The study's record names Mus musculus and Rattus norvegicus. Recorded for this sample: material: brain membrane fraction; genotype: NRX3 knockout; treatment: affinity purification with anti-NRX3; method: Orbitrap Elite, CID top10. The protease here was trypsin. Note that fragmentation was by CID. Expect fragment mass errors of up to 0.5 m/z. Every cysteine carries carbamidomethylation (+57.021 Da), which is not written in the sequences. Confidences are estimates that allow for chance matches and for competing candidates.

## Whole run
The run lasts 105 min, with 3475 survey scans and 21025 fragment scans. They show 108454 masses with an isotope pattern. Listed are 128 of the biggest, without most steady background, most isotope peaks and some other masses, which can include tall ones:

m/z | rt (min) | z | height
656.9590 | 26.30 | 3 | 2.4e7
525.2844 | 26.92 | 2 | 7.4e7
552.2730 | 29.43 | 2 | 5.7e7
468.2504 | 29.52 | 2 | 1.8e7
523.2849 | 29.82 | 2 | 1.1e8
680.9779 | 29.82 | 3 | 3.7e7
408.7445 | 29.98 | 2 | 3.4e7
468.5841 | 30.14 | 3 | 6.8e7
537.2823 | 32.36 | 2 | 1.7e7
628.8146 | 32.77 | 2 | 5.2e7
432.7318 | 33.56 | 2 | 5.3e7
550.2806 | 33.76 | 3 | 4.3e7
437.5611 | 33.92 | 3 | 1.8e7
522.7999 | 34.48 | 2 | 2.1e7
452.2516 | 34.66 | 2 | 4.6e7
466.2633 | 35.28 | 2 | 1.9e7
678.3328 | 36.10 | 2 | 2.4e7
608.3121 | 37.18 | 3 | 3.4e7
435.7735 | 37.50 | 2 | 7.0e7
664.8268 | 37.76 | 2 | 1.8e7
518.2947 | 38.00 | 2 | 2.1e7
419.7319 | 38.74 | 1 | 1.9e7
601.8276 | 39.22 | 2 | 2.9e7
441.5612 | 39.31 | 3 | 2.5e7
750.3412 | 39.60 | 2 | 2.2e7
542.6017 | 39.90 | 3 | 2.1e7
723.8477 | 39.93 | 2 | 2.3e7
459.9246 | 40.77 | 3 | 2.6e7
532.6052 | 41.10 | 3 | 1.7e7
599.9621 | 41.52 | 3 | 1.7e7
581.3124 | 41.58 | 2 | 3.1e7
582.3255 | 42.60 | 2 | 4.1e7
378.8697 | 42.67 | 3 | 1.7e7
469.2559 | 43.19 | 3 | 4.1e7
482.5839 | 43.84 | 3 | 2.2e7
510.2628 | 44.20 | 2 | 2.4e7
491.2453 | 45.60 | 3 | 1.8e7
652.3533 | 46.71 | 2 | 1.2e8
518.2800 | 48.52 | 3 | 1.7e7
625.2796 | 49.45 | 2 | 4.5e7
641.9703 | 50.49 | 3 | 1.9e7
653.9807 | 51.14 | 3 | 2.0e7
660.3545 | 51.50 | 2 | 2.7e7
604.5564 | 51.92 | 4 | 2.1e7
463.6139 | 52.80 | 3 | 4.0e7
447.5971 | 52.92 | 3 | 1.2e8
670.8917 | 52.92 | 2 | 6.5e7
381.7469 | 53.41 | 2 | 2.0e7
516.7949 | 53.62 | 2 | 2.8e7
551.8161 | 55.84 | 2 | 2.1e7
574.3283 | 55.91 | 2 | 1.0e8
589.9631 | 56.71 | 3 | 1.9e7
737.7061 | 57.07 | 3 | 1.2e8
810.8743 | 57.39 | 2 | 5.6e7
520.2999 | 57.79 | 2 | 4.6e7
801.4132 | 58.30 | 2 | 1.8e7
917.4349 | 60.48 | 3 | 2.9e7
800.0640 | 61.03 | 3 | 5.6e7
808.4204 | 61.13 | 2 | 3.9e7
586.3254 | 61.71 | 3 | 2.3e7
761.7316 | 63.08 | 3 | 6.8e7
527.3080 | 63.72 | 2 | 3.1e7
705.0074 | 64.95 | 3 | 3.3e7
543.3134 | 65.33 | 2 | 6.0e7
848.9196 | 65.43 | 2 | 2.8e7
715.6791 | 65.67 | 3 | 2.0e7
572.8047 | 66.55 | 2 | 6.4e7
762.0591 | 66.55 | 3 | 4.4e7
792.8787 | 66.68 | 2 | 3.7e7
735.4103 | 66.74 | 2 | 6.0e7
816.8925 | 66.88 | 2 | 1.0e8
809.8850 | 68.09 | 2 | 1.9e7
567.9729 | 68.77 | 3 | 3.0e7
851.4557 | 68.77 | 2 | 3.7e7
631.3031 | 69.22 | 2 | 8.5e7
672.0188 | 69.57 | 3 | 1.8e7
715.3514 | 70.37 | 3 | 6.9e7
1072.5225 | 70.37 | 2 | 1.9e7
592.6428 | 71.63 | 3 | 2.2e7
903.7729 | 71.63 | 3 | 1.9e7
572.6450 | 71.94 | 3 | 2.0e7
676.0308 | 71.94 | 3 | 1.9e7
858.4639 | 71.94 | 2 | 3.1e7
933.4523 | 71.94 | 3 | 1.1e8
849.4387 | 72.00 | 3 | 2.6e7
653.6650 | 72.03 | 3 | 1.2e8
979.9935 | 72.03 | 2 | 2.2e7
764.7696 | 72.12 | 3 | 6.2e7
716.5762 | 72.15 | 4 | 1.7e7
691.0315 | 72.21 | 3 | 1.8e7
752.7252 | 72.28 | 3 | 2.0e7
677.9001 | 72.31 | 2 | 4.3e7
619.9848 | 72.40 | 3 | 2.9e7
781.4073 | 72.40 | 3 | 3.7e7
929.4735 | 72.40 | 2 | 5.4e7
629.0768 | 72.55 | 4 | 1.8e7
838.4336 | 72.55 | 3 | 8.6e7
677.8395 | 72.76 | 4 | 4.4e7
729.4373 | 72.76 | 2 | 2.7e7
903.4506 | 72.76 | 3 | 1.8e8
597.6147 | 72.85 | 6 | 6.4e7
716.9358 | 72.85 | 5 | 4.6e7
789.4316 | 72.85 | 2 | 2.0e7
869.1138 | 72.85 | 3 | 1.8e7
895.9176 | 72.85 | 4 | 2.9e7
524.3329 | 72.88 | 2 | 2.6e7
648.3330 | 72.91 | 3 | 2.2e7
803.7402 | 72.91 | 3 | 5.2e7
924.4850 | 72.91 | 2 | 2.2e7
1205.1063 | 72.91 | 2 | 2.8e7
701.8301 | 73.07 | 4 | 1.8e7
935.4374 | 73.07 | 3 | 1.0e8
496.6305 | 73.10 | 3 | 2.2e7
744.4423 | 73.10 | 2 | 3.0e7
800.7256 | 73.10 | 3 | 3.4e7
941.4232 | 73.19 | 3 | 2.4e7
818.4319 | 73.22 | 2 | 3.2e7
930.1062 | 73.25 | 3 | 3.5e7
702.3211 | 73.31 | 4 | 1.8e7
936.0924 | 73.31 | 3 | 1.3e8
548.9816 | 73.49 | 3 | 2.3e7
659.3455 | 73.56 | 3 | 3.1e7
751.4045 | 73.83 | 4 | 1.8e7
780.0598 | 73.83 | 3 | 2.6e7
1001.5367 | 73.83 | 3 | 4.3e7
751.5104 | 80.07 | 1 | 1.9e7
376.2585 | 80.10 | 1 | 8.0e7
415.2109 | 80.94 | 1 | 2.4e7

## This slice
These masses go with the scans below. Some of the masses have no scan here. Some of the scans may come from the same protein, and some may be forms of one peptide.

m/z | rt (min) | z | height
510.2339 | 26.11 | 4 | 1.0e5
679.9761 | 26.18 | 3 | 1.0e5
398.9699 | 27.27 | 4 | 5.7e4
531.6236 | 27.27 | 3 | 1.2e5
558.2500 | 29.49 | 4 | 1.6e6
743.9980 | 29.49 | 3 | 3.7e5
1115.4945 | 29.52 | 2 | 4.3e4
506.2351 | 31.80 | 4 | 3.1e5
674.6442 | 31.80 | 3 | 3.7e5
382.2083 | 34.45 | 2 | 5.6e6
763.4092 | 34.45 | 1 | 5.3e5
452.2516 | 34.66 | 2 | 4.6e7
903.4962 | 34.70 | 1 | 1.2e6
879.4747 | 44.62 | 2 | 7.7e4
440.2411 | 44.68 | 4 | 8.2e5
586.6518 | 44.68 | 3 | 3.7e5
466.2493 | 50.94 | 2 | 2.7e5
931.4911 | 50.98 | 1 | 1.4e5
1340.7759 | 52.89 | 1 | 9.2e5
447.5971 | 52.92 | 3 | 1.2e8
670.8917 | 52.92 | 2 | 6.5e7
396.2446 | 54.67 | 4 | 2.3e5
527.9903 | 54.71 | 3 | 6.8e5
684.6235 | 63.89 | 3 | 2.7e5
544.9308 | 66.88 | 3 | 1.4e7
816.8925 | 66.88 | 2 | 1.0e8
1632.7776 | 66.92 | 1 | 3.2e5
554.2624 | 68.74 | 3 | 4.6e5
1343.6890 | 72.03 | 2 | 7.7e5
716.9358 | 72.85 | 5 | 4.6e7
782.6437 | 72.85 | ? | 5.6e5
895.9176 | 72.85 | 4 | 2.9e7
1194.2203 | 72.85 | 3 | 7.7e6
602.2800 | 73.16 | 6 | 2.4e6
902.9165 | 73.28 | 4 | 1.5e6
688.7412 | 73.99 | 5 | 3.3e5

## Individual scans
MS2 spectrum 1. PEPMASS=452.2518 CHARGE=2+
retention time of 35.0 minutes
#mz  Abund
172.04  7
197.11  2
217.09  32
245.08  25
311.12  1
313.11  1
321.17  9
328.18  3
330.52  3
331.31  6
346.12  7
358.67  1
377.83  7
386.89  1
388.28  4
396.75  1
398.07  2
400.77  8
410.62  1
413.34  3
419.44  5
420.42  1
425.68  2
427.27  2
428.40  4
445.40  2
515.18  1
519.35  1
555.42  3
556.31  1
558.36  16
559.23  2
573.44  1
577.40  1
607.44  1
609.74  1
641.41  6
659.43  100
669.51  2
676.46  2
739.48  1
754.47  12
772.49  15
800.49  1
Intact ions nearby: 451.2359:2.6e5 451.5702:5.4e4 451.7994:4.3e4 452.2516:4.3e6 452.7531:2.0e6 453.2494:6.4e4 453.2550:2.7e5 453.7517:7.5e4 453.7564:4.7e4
Likeliest peptide: MLTINPSK
Estimated probability: 0.99
Interpreted peaks:
- 217.09: a2
- 245.08: b2
- 321.17: y6-H2O^2
- 328.18: b3-H2O
- 330.52: y6^2
- 331.31: y3
- 346.12: b3
- 427.27: y4-H2O
- 428.40: y4-NH3
- 445.40: y4
- 555.42: b5-H2O
- 558.36: y5
- 559.23: y5 13C
- 641.41: y6-H2O
- 659.43: y6
- 754.47: y7-H2O
- 772.49: y7

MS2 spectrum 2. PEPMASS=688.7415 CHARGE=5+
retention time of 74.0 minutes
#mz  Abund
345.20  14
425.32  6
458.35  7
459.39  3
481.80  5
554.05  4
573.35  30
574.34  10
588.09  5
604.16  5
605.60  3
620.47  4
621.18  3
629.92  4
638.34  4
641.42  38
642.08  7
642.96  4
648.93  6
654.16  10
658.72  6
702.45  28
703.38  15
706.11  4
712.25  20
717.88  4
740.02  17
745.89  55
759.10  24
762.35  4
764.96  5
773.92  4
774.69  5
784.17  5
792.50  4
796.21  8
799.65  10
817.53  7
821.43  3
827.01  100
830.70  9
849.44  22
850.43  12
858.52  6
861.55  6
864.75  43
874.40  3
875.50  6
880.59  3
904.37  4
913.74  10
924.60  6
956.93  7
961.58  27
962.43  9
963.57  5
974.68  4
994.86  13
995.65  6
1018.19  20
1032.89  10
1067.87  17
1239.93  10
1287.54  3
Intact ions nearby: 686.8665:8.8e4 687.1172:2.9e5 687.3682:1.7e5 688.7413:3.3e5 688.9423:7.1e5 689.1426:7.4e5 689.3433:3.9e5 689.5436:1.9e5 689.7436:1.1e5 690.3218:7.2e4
Likeliest peptide: LHDSIS[Formyl]EEGHHYLIFDLVTGGELFEDIVAR
Estimated probability: 0.30
Runners-up: LHDS[Formyl]ISEEGHHYLIFDLVTGGELFEDIVAR (0.30); [Formyl]-LHDSISEEGHHYLIFDLVTGGELFEDIVAR (0.25)
Positional isomers that this scan does not fully resolve.
Interpreted peaks for the first candidate:
- 345.20: y3
- 458.35: y4
- 481.80: y8^2
- 573.35: y5
- 574.34: y5 13C
- 641.42: b16^3
- 654.16: y12^2
- 702.45: y6
- 703.38: y6 13C
- 712.25: b18^3
- 745.89: b19^3
- 773.92: b13^2
- 817.53: y15^2
- 827.01: b22^3
- 830.70: b14^2
- 849.44: y7
- 850.43: y7 13C
- 864.75: b23^3
- 913.74: b24^3
- 961.58: b16^2
- 994.86: b26^3 or y18-H2O^2
- 1018.19: b17^2
- 1067.87: b18^2
- 1239.93: b22^2

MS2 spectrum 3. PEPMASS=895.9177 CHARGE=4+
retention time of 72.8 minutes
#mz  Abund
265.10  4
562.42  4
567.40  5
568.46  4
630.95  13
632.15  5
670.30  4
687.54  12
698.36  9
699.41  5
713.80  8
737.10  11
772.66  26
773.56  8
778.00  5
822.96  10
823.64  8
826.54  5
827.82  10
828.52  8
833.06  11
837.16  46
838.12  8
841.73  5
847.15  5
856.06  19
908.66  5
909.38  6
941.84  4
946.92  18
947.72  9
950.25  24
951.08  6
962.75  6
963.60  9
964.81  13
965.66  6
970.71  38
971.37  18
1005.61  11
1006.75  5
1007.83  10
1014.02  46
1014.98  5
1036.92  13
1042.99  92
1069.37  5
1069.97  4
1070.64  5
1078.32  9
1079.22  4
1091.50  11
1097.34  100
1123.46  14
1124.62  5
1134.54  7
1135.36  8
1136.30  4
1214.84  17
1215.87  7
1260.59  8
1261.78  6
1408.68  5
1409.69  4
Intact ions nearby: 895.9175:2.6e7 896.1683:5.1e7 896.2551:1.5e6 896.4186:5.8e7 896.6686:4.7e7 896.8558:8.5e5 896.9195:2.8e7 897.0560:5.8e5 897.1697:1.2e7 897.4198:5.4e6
Likeliest peptide: EYYSEADASHCIQQILEAVLHCHQMGVVHR
Estimated probability: 0.99
Interpreted peaks:
- 265.10: a2
- 562.42: y9^2
- 567.40: y5
- 630.95: y10^2
- 687.54: y11^2
- 698.36: y6
- 699.41: y6 13C
- 713.80: b12^2
- 737.10: y12^2
- 772.66: y13^2
- 778.00: b13^2
- 826.54: y7
- 837.16: y14^2
- 856.06: y21^3
- 908.66: y23^3
- 950.25: y16^2
- 963.60: y8
- 970.71: y25^3
- 1014.02: y17^2
- 1042.99: y27^3
- 1078.32: y18^2
- 1097.34: y28^3
- 1123.46: y9
- 1124.62: y9 13C
- 1134.54: y19^2
- 1214.84: y20^2
- 1260.59: y10
- 1261.78: y10 13C
- 1408.68: b12-H2O
- 1409.69: b12-H2O 13C

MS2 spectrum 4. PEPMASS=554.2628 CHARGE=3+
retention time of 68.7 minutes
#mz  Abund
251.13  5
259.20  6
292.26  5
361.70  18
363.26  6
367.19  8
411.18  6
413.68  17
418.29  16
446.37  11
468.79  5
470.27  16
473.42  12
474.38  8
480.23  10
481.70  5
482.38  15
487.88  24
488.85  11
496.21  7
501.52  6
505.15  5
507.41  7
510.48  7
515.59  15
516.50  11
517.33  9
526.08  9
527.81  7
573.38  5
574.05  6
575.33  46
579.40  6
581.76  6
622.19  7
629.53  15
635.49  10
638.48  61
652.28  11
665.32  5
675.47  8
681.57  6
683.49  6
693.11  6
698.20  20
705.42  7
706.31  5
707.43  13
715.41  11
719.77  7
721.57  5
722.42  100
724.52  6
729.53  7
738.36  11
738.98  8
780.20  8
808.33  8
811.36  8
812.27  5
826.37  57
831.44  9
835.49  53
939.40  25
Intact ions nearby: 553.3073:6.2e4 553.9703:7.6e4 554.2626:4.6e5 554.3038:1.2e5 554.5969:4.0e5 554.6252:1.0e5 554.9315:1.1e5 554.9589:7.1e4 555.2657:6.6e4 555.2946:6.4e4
Likeliest peptide: FT[Formyl]EEYQLFEELGK
Estimated probability: 0.50
Runners-up: [Formyl]-FTEEYQLFEELGK (0.35)
Positional isomers that this scan does not fully resolve.
Interpreted peaks for the first candidate:
- 361.70: y6^2
- 413.68: b6^2
- 418.29: y7^2
- 446.37: y4
- 470.27: b7^2
- 473.42: y8-H2O^2
- 482.38: y8^2
- 575.33: y5
- 693.11: y11^2
- 698.20: b5
- 705.42: y6-NH3
- 722.42: y6
- 729.53: b11^2
- 808.33: b6-H2O
- 826.37: b6
- 835.49: y7
- 939.40: b7

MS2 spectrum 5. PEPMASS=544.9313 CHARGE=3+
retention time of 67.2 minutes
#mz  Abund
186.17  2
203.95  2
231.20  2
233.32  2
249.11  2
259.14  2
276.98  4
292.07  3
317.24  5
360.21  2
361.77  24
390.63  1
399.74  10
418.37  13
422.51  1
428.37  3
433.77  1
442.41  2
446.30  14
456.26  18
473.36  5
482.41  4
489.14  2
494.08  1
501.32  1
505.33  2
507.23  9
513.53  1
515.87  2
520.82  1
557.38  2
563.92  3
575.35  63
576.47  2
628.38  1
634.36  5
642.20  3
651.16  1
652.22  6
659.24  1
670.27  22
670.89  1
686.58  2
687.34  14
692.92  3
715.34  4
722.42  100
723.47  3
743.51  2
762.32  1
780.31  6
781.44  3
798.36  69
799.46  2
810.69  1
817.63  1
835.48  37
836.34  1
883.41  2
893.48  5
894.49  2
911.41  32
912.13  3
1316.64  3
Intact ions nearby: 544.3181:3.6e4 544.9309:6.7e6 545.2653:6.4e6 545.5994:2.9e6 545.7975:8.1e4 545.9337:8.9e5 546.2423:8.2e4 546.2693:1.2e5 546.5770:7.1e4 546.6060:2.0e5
Likeliest peptide: FTEEYQLFEELGK
Estimated probability: 0.99
Interpreted peaks:
- 249.11: b2
- 317.24: y3
- 361.77: y6^2
- 399.74: b6^2
- 418.37: y7^2
- 428.37: y4-H2O
- 446.30: y4
- 456.26: b7^2
- 473.36: y8-H2O^2
- 482.41: y8^2
- 489.14: b4-H2O
- 507.23: b4
- 563.92: y9^2
- 575.35: y5
- 576.47: y5 13C
- 652.22: b5-H2O
- 670.27: b5
- 692.92: y11^2
- 715.34: b11^2
- 722.42: y6
- 723.47: y6 13C
- 743.51: y12^2
- 780.31: b6-H2O
- 781.44: b6-H2O 13C
- 798.36: b6
- 799.46: b6 13C
- 835.48: y7
- 836.34: y7 13C
- 893.48: b7-H2O
- 894.49: b7-H2O 13C
- 911.41: b7
- 1316.64: b10

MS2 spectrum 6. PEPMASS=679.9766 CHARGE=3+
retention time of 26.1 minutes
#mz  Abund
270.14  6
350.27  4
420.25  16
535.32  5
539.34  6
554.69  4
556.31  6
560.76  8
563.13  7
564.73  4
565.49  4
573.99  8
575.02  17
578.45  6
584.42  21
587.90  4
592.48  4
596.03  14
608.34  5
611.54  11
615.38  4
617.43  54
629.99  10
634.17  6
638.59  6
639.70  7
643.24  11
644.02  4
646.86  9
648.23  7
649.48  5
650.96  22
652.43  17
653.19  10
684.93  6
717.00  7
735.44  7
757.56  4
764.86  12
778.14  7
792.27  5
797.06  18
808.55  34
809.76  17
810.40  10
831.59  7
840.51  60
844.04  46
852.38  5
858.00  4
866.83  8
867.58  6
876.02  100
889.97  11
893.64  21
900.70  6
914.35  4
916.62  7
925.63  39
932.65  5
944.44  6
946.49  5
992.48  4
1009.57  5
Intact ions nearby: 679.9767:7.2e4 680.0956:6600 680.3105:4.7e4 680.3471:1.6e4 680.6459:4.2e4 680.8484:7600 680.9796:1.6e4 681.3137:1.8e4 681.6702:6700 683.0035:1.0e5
Likeliest peptide: STVASCM[Oxidation]HRQETVDCLK
Estimated probability: 0.99
Interpreted peaks:
- 270.14: b3-H2O
- 420.25: y3
- 535.32: y4
- 560.76: y13^3
- 575.02: y9^2
- 584.42: y14^3
- 617.43: y15^3
- 643.24: y10^2 or b11-H2O^2
- 652.43: b11^2
- 717.00: y11^2
- 735.44: y6
- 797.06: y12^2
- 840.51: y13^2
- 876.02: y14^2
- 889.97: b15^2
- 925.63: y15^2
- 946.49: b16^2
- 992.48: y8

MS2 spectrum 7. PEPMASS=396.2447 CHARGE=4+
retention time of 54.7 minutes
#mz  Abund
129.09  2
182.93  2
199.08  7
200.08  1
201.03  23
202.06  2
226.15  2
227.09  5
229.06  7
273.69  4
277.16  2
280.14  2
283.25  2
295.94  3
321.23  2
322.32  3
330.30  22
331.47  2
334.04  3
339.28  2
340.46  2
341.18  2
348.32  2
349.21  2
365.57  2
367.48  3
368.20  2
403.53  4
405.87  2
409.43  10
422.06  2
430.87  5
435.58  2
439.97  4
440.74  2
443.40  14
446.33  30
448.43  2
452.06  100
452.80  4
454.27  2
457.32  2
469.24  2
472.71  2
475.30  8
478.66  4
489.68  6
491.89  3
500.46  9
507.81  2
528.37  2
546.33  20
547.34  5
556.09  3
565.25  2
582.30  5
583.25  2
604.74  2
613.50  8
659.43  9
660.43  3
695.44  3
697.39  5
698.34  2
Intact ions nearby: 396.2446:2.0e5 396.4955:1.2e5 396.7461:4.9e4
Likeliest peptide: DLKPENLLLASKLK
Estimated probability: 0.99
Interpreted peaks:
- 201.03: a2
- 229.06: b2
- 273.69: y5^2
- 330.30: y6^2
- 409.43: y11^3
- 443.40: y8^2
- 452.06: y12^3
- 475.30: y4
- 500.46: y9^2
- 546.33: y5
- 547.34: y5 13C
- 613.50: y11^2
- 659.43: y6
- 660.43: y6 13C
- 697.39: b6
- 698.34: b6 13C

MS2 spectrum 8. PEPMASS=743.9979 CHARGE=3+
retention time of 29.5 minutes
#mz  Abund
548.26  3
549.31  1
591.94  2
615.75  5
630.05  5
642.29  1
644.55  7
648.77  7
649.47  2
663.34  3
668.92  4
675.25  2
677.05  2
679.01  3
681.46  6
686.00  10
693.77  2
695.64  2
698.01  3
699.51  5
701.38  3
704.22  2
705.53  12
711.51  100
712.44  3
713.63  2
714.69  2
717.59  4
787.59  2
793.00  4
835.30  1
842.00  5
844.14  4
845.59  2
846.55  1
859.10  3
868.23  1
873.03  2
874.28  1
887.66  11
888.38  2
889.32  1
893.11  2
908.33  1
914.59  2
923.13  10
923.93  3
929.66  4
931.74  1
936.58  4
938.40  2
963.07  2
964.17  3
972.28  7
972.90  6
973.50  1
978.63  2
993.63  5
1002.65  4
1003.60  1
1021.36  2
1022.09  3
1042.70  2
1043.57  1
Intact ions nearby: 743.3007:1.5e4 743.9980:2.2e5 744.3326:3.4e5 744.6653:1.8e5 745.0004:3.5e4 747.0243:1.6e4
Likeliest peptide: STVASCMHRQET[Phospho]VDCLKK
Estimated probability: 0.95
Interpreted peaks:
- 548.26: y4
- 549.31: y4 13C
- 663.34: y5
- 686.00: b12-H3PO4^2
- 711.51: prec-H3PO4^3
- 793.00: b14-H3PO4^2
- 873.03: b15-H3PO4^2
- 887.66: y14-H3PO4^2
- 923.13: y15-H3PO4^2
- 993.63: b17-H3PO4^2

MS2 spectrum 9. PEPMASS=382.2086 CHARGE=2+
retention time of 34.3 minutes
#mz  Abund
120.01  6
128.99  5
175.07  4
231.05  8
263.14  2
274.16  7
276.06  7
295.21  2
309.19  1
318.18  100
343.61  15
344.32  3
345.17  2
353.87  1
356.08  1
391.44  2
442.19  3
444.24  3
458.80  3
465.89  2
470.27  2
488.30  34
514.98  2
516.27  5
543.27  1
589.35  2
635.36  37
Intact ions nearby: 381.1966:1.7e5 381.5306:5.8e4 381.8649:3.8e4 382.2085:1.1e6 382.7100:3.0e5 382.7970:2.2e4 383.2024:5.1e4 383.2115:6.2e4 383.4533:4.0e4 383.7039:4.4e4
Likeliest peptide: GAFS[Formyl]VVR
Estimated probability: 0.85
Interpreted peaks:
- 120.01: imm(F)
- 128.99: b2
- 175.07: y1
- 274.16: y2
- 276.06: b3
- 318.18: y5^2
- 488.30: y4
- 589.35: b6
- 635.36: y5

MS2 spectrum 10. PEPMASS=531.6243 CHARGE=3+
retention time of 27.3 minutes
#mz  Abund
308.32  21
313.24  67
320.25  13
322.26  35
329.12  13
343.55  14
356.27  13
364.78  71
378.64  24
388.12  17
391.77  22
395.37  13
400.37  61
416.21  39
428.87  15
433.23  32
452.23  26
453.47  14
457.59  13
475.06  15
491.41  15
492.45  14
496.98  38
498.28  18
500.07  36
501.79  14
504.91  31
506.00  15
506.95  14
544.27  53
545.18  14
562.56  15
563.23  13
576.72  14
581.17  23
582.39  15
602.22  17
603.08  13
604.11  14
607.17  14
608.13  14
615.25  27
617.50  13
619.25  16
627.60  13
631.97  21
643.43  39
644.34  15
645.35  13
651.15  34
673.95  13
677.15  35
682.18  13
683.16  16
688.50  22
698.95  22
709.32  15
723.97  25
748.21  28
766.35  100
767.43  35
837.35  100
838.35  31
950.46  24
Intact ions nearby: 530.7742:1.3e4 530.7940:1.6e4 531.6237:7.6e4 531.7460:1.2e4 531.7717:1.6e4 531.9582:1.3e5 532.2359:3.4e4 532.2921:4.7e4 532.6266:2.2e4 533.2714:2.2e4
Likeliest peptide: RCVKVLAGQEYAAK
Estimated probability: 0.99
Interpreted peaks:
- 322.26: b5^2
- 416.21: b3
- 452.23: y4
- 544.27: b4
- 545.18: b4 13C
- 563.23: y5-H2O
- 581.17: y5
- 643.43: b5
- 644.34: b5 13C
- 688.50: b12^2
- 709.32: y6
- 723.97: b13^2
- 766.35: y7
- 767.43: y7 13C
- 837.35: y8
- 838.35: y8 13C
- 950.46: y9

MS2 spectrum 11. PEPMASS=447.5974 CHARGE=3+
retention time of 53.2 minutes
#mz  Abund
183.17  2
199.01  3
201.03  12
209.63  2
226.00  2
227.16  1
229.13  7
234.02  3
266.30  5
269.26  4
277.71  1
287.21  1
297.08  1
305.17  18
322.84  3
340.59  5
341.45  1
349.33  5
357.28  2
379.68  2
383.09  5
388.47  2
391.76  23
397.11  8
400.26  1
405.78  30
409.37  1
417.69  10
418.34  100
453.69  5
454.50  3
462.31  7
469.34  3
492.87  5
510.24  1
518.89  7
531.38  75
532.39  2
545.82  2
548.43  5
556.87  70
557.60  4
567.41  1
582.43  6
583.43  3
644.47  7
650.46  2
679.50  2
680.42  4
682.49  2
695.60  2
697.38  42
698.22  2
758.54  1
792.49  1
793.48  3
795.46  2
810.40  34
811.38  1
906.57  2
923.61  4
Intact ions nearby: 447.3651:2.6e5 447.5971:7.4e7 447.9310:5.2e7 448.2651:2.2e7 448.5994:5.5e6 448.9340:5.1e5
Relative to scan 7, the neutral mass is about 241.18 Da lighter. The peaks in common include that scan's b2 and b6. Shifted by that mass, divided by the ion's charge: scan 7's y5 to 305.17 (y3 here), y6 to 418.34 (y4 here), y6^2 to 209.63 (y4^2 here), y8^2 to 322.84 (y6^2 here), y11^2 to 492.87 (y9^2 here).
Likeliest peptide: DLKPENLLLASK
Estimated probability: 0.99
Interpreted peaks:
- 209.63: y4^2
- 229.13: b2
- 266.30: y5^2
- 305.17: y3
- 322.84: y6^2
- 349.33: b6^2
- 405.78: b7^2
- 418.34: y4
- 462.31: b8^2
- 492.87: y9^2
- 518.89: b9^2
- 531.38: y5
- 532.39: y5 13C
- 556.87: y10^2
- 644.47: y6
- 697.38: b6
- 698.22: b6 13C
- 758.54: y7
- 793.48: b7-NH3
- 810.40: b7
- 811.38: b7 13C
- 923.61: b8

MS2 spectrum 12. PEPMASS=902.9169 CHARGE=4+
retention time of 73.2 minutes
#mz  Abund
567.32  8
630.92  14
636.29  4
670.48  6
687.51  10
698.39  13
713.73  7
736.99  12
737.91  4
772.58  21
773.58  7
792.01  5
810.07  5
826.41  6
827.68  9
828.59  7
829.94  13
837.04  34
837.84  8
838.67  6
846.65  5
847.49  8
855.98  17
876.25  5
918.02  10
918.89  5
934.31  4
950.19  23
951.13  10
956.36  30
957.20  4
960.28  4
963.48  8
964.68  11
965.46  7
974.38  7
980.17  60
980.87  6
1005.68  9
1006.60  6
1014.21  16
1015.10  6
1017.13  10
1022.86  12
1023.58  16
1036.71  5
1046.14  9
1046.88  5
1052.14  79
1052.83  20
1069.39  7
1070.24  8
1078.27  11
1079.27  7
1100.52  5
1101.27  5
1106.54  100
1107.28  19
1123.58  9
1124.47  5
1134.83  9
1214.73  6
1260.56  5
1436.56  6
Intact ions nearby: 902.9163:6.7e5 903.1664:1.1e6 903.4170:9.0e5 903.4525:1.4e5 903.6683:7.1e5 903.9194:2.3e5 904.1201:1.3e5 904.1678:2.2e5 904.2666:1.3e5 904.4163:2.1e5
Likeliest peptide: no peptide assigned

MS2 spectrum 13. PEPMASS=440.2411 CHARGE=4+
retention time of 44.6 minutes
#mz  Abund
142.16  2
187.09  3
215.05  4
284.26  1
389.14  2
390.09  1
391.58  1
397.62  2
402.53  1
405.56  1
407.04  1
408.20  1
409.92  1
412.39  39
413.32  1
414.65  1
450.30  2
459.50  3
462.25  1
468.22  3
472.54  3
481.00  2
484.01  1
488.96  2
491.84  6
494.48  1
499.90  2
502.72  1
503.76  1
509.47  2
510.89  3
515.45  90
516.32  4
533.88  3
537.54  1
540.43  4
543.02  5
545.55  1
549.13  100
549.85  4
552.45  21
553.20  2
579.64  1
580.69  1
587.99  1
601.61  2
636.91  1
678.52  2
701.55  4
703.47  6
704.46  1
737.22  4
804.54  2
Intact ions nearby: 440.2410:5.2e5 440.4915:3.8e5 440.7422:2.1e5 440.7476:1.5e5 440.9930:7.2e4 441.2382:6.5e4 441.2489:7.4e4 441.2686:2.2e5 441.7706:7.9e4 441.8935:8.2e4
Likeliest peptide: ITAAEALKHPWIS[Formyl]HR
Estimated probability: 0.85
Interpreted peaks:
- 187.09: a2
- 215.05: b2
- 412.39: y6^2
- 491.84: y12^3
- 515.45: y13^3
- 540.43: y4
- 549.13: y14^3
- 701.55: y11^2
- 737.22: y12^2

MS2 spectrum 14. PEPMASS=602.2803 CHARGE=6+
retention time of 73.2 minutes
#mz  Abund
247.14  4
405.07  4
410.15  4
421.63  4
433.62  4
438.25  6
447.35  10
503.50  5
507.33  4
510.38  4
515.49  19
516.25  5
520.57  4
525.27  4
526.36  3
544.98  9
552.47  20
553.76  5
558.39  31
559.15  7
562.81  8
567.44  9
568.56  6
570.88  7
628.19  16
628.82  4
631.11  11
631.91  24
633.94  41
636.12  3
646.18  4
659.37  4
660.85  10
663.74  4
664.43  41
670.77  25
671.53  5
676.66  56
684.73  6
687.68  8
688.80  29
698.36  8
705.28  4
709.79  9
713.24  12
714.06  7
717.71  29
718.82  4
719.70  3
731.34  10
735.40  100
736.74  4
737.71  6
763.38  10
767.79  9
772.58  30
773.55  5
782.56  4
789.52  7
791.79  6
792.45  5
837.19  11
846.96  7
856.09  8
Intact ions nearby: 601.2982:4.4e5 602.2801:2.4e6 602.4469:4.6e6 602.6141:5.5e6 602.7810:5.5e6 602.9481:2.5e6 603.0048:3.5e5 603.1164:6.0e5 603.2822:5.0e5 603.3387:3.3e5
Likeliest peptide: EYYSEADAS[Formyl]HCIQQILEAVLHCHQMGVVHR
Estimated probability: 0.20
Runners-up: EYYS[Formyl]EADASHCIQQILEAVLHCHQMGVVHR (0.10)
Positional isomers that this scan does not fully resolve.
Interpreted peaks for the first candidate:
- 510.38: y4
- 567.44: y5
- 631.11: y10^2
- 633.94: y16^3
- 676.66: y17^3
- 687.68: y11^2
- 698.36: y6
- 772.58: y13^2
- 837.19: y14^2
- 856.09: b14^2 or y21^3

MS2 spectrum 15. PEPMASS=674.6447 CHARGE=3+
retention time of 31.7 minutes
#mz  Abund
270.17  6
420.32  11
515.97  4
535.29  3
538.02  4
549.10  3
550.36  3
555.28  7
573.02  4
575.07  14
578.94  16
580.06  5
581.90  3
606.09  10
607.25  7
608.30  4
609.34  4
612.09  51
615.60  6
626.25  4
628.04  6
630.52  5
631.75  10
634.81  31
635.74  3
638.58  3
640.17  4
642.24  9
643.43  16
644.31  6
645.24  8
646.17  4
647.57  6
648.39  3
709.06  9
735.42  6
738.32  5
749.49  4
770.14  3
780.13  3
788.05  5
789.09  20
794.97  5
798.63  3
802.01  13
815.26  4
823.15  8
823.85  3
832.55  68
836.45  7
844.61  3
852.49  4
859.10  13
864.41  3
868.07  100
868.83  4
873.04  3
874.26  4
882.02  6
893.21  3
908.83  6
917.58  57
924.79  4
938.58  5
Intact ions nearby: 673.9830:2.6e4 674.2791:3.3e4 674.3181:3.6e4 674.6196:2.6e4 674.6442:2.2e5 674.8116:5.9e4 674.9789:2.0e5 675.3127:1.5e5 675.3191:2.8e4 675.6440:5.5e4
Relative to scan 6, this peptide measures about 16.00 Da lighter. Shared peaks include that scan's y3, y4 and y9^2. Shifted by that mass, divided by the ion's charge: scan 6's y11^2 to 709.06, y12^2 to 789.09, y13^2 to 832.55, y14^2 to 868.07, y15^2 to 917.58.
Likeliest peptide: STVASCMHRQETVDCLK
Estimated probability: 0.99
Interpreted peaks:
- 420.32: y3
- 535.29: y4
- 575.07: y9^2
- 606.09: b6 or y15-H2O^3
- 612.09: y15^3
- 643.43: y10^2
- 709.06: y11^2
- 789.09: y12^2
- 802.01: b14^2
- 832.55: y13^2
- 859.10: y14-H2O^2
- 864.41: y7
- 868.07: y14^2
- 917.58: y15^2

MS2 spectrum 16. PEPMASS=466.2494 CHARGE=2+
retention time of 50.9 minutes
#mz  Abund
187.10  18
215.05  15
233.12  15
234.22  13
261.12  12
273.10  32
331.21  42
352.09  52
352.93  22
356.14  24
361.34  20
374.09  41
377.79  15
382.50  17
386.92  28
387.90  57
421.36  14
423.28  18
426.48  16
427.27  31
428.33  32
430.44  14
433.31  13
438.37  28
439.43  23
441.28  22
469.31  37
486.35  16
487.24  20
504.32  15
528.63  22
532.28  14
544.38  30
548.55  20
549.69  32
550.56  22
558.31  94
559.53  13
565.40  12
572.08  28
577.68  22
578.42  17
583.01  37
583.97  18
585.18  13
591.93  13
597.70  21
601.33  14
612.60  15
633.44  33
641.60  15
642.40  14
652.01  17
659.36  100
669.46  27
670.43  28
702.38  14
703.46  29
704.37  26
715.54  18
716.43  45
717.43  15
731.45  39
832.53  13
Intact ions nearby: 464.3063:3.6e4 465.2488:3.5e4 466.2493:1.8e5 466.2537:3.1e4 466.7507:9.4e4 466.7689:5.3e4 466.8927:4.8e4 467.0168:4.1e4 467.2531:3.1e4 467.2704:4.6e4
Against scan 1, this peptide measures about 28.00 Da heavier. Shared peaks include that scan's y3, y5 and y6. Shifted by that mass: that scan's b2 to 273.10, b3 to 374.09.
Likeliest peptide: [Formyl]-MLTINPSK
Estimated probability: 0.85
Interpreted peaks:
- 273.10: b2
- 331.21: y3
- 356.14: b3-H2O
- 374.09: b3
- 386.92: y7^2
- 487.24: b4
- 558.31: y5
- 601.33: b5
- 659.36: y6

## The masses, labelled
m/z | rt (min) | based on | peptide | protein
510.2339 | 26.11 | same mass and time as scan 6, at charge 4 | STVASCM[Oxidation]HRQETVDCLK | Camk2a
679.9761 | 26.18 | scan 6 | STVASCM[Oxidation]HRQETVDCLK | Camk2a
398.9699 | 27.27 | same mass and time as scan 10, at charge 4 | RCVKVLAGQEYAAK | Camk2a
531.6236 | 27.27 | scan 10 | RCVKVLAGQEYAAK | Camk2a
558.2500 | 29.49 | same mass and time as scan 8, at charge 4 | STVASCMHRQET[Phospho]VDCLKK | Camk2a
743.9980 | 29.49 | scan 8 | STVASCMHRQET[Phospho]VDCLKK | Camk2a
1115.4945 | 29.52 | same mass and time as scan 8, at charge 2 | STVASCMHRQET[Phospho]VDCLKK | Camk2a
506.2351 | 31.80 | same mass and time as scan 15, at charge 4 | STVASCMHRQETVDCLK | Camk2a
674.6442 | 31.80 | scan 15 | STVASCMHRQETVDCLK | Camk2a
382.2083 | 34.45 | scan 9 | GAFS[Formyl]VVR | Camk2a (or a close relative)
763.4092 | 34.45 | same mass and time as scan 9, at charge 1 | GAFS[Formyl]VVR | Camk2a (or a close relative)
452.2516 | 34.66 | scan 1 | MLTINPSK | Camk2a
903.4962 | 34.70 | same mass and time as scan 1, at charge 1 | MLTINPSK | Camk2a
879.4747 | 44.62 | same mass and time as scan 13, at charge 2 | ITAAEALKHPWIS[Formyl]HR | Camk2a
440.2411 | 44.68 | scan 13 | ITAAEALKHPWIS[Formyl]HR | Camk2a
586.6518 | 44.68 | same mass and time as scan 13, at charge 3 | ITAAEALKHPWIS[Formyl]HR | Camk2a
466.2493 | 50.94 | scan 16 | [Formyl]-MLTINPSK | Camk2a
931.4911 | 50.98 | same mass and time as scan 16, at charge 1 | [Formyl]-MLTINPSK | Camk2a
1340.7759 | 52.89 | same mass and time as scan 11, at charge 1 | DLKPENLLLASK | Camk2a (or a close relative)
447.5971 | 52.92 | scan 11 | DLKPENLLLASK | Camk2a (or a close relative)
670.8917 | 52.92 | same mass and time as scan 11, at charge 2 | DLKPENLLLASK | Camk2a (or a close relative)
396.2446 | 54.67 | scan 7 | DLKPENLLLASKLK | Camk2a
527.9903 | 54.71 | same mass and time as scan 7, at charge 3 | DLKPENLLLASKLK | Camk2a
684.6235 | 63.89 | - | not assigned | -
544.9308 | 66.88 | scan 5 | FTEEYQLFEELGK | Camk2a
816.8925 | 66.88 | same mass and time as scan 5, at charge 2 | FTEEYQLFEELGK | Camk2a
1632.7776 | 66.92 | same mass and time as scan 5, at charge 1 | FTEEYQLFEELGK | Camk2a
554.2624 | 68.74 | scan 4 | FT[Formyl]EEYQLFEELGK (site uncertain) | Camk2a
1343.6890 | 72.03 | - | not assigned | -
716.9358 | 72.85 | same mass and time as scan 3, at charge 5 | EYYSEADASHCIQQILEAVLHCHQMGVVHR | Camk2a (or a close relative)
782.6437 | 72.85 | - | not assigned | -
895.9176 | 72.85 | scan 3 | EYYSEADASHCIQQILEAVLHCHQMGVVHR | Camk2a (or a close relative)
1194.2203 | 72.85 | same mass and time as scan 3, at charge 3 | EYYSEADASHCIQQILEAVLHCHQMGVVHR | Camk2a (or a close relative)
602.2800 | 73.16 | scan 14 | EYYSEADAS[Formyl]HCIQQILEAVLHCHQMGVVHR (only a guess) | Camk2a (or a close relative), if the peptide is right
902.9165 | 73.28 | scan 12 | not assigned | -
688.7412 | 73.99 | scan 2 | LHDSIS[Formyl]EEGHHYLIFDLVTGGELFEDIVAR (site uncertain) | Camk2a

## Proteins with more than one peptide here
- Scans 1, 2, 3, 4, 5, 6, 7, 8, 9, 10, 11, 13, 15 and 16: 11 peptides of Calcium/calmodulin-dependent protein kinase type II subunit alpha (Camk2a, P11798, Mus musculus). These scans cover residues 9-42, 75-148, 251-258 and 260-292 of its 478 residues. 3 of the peptides could also come from a close relative. Scan 14 may belong here too.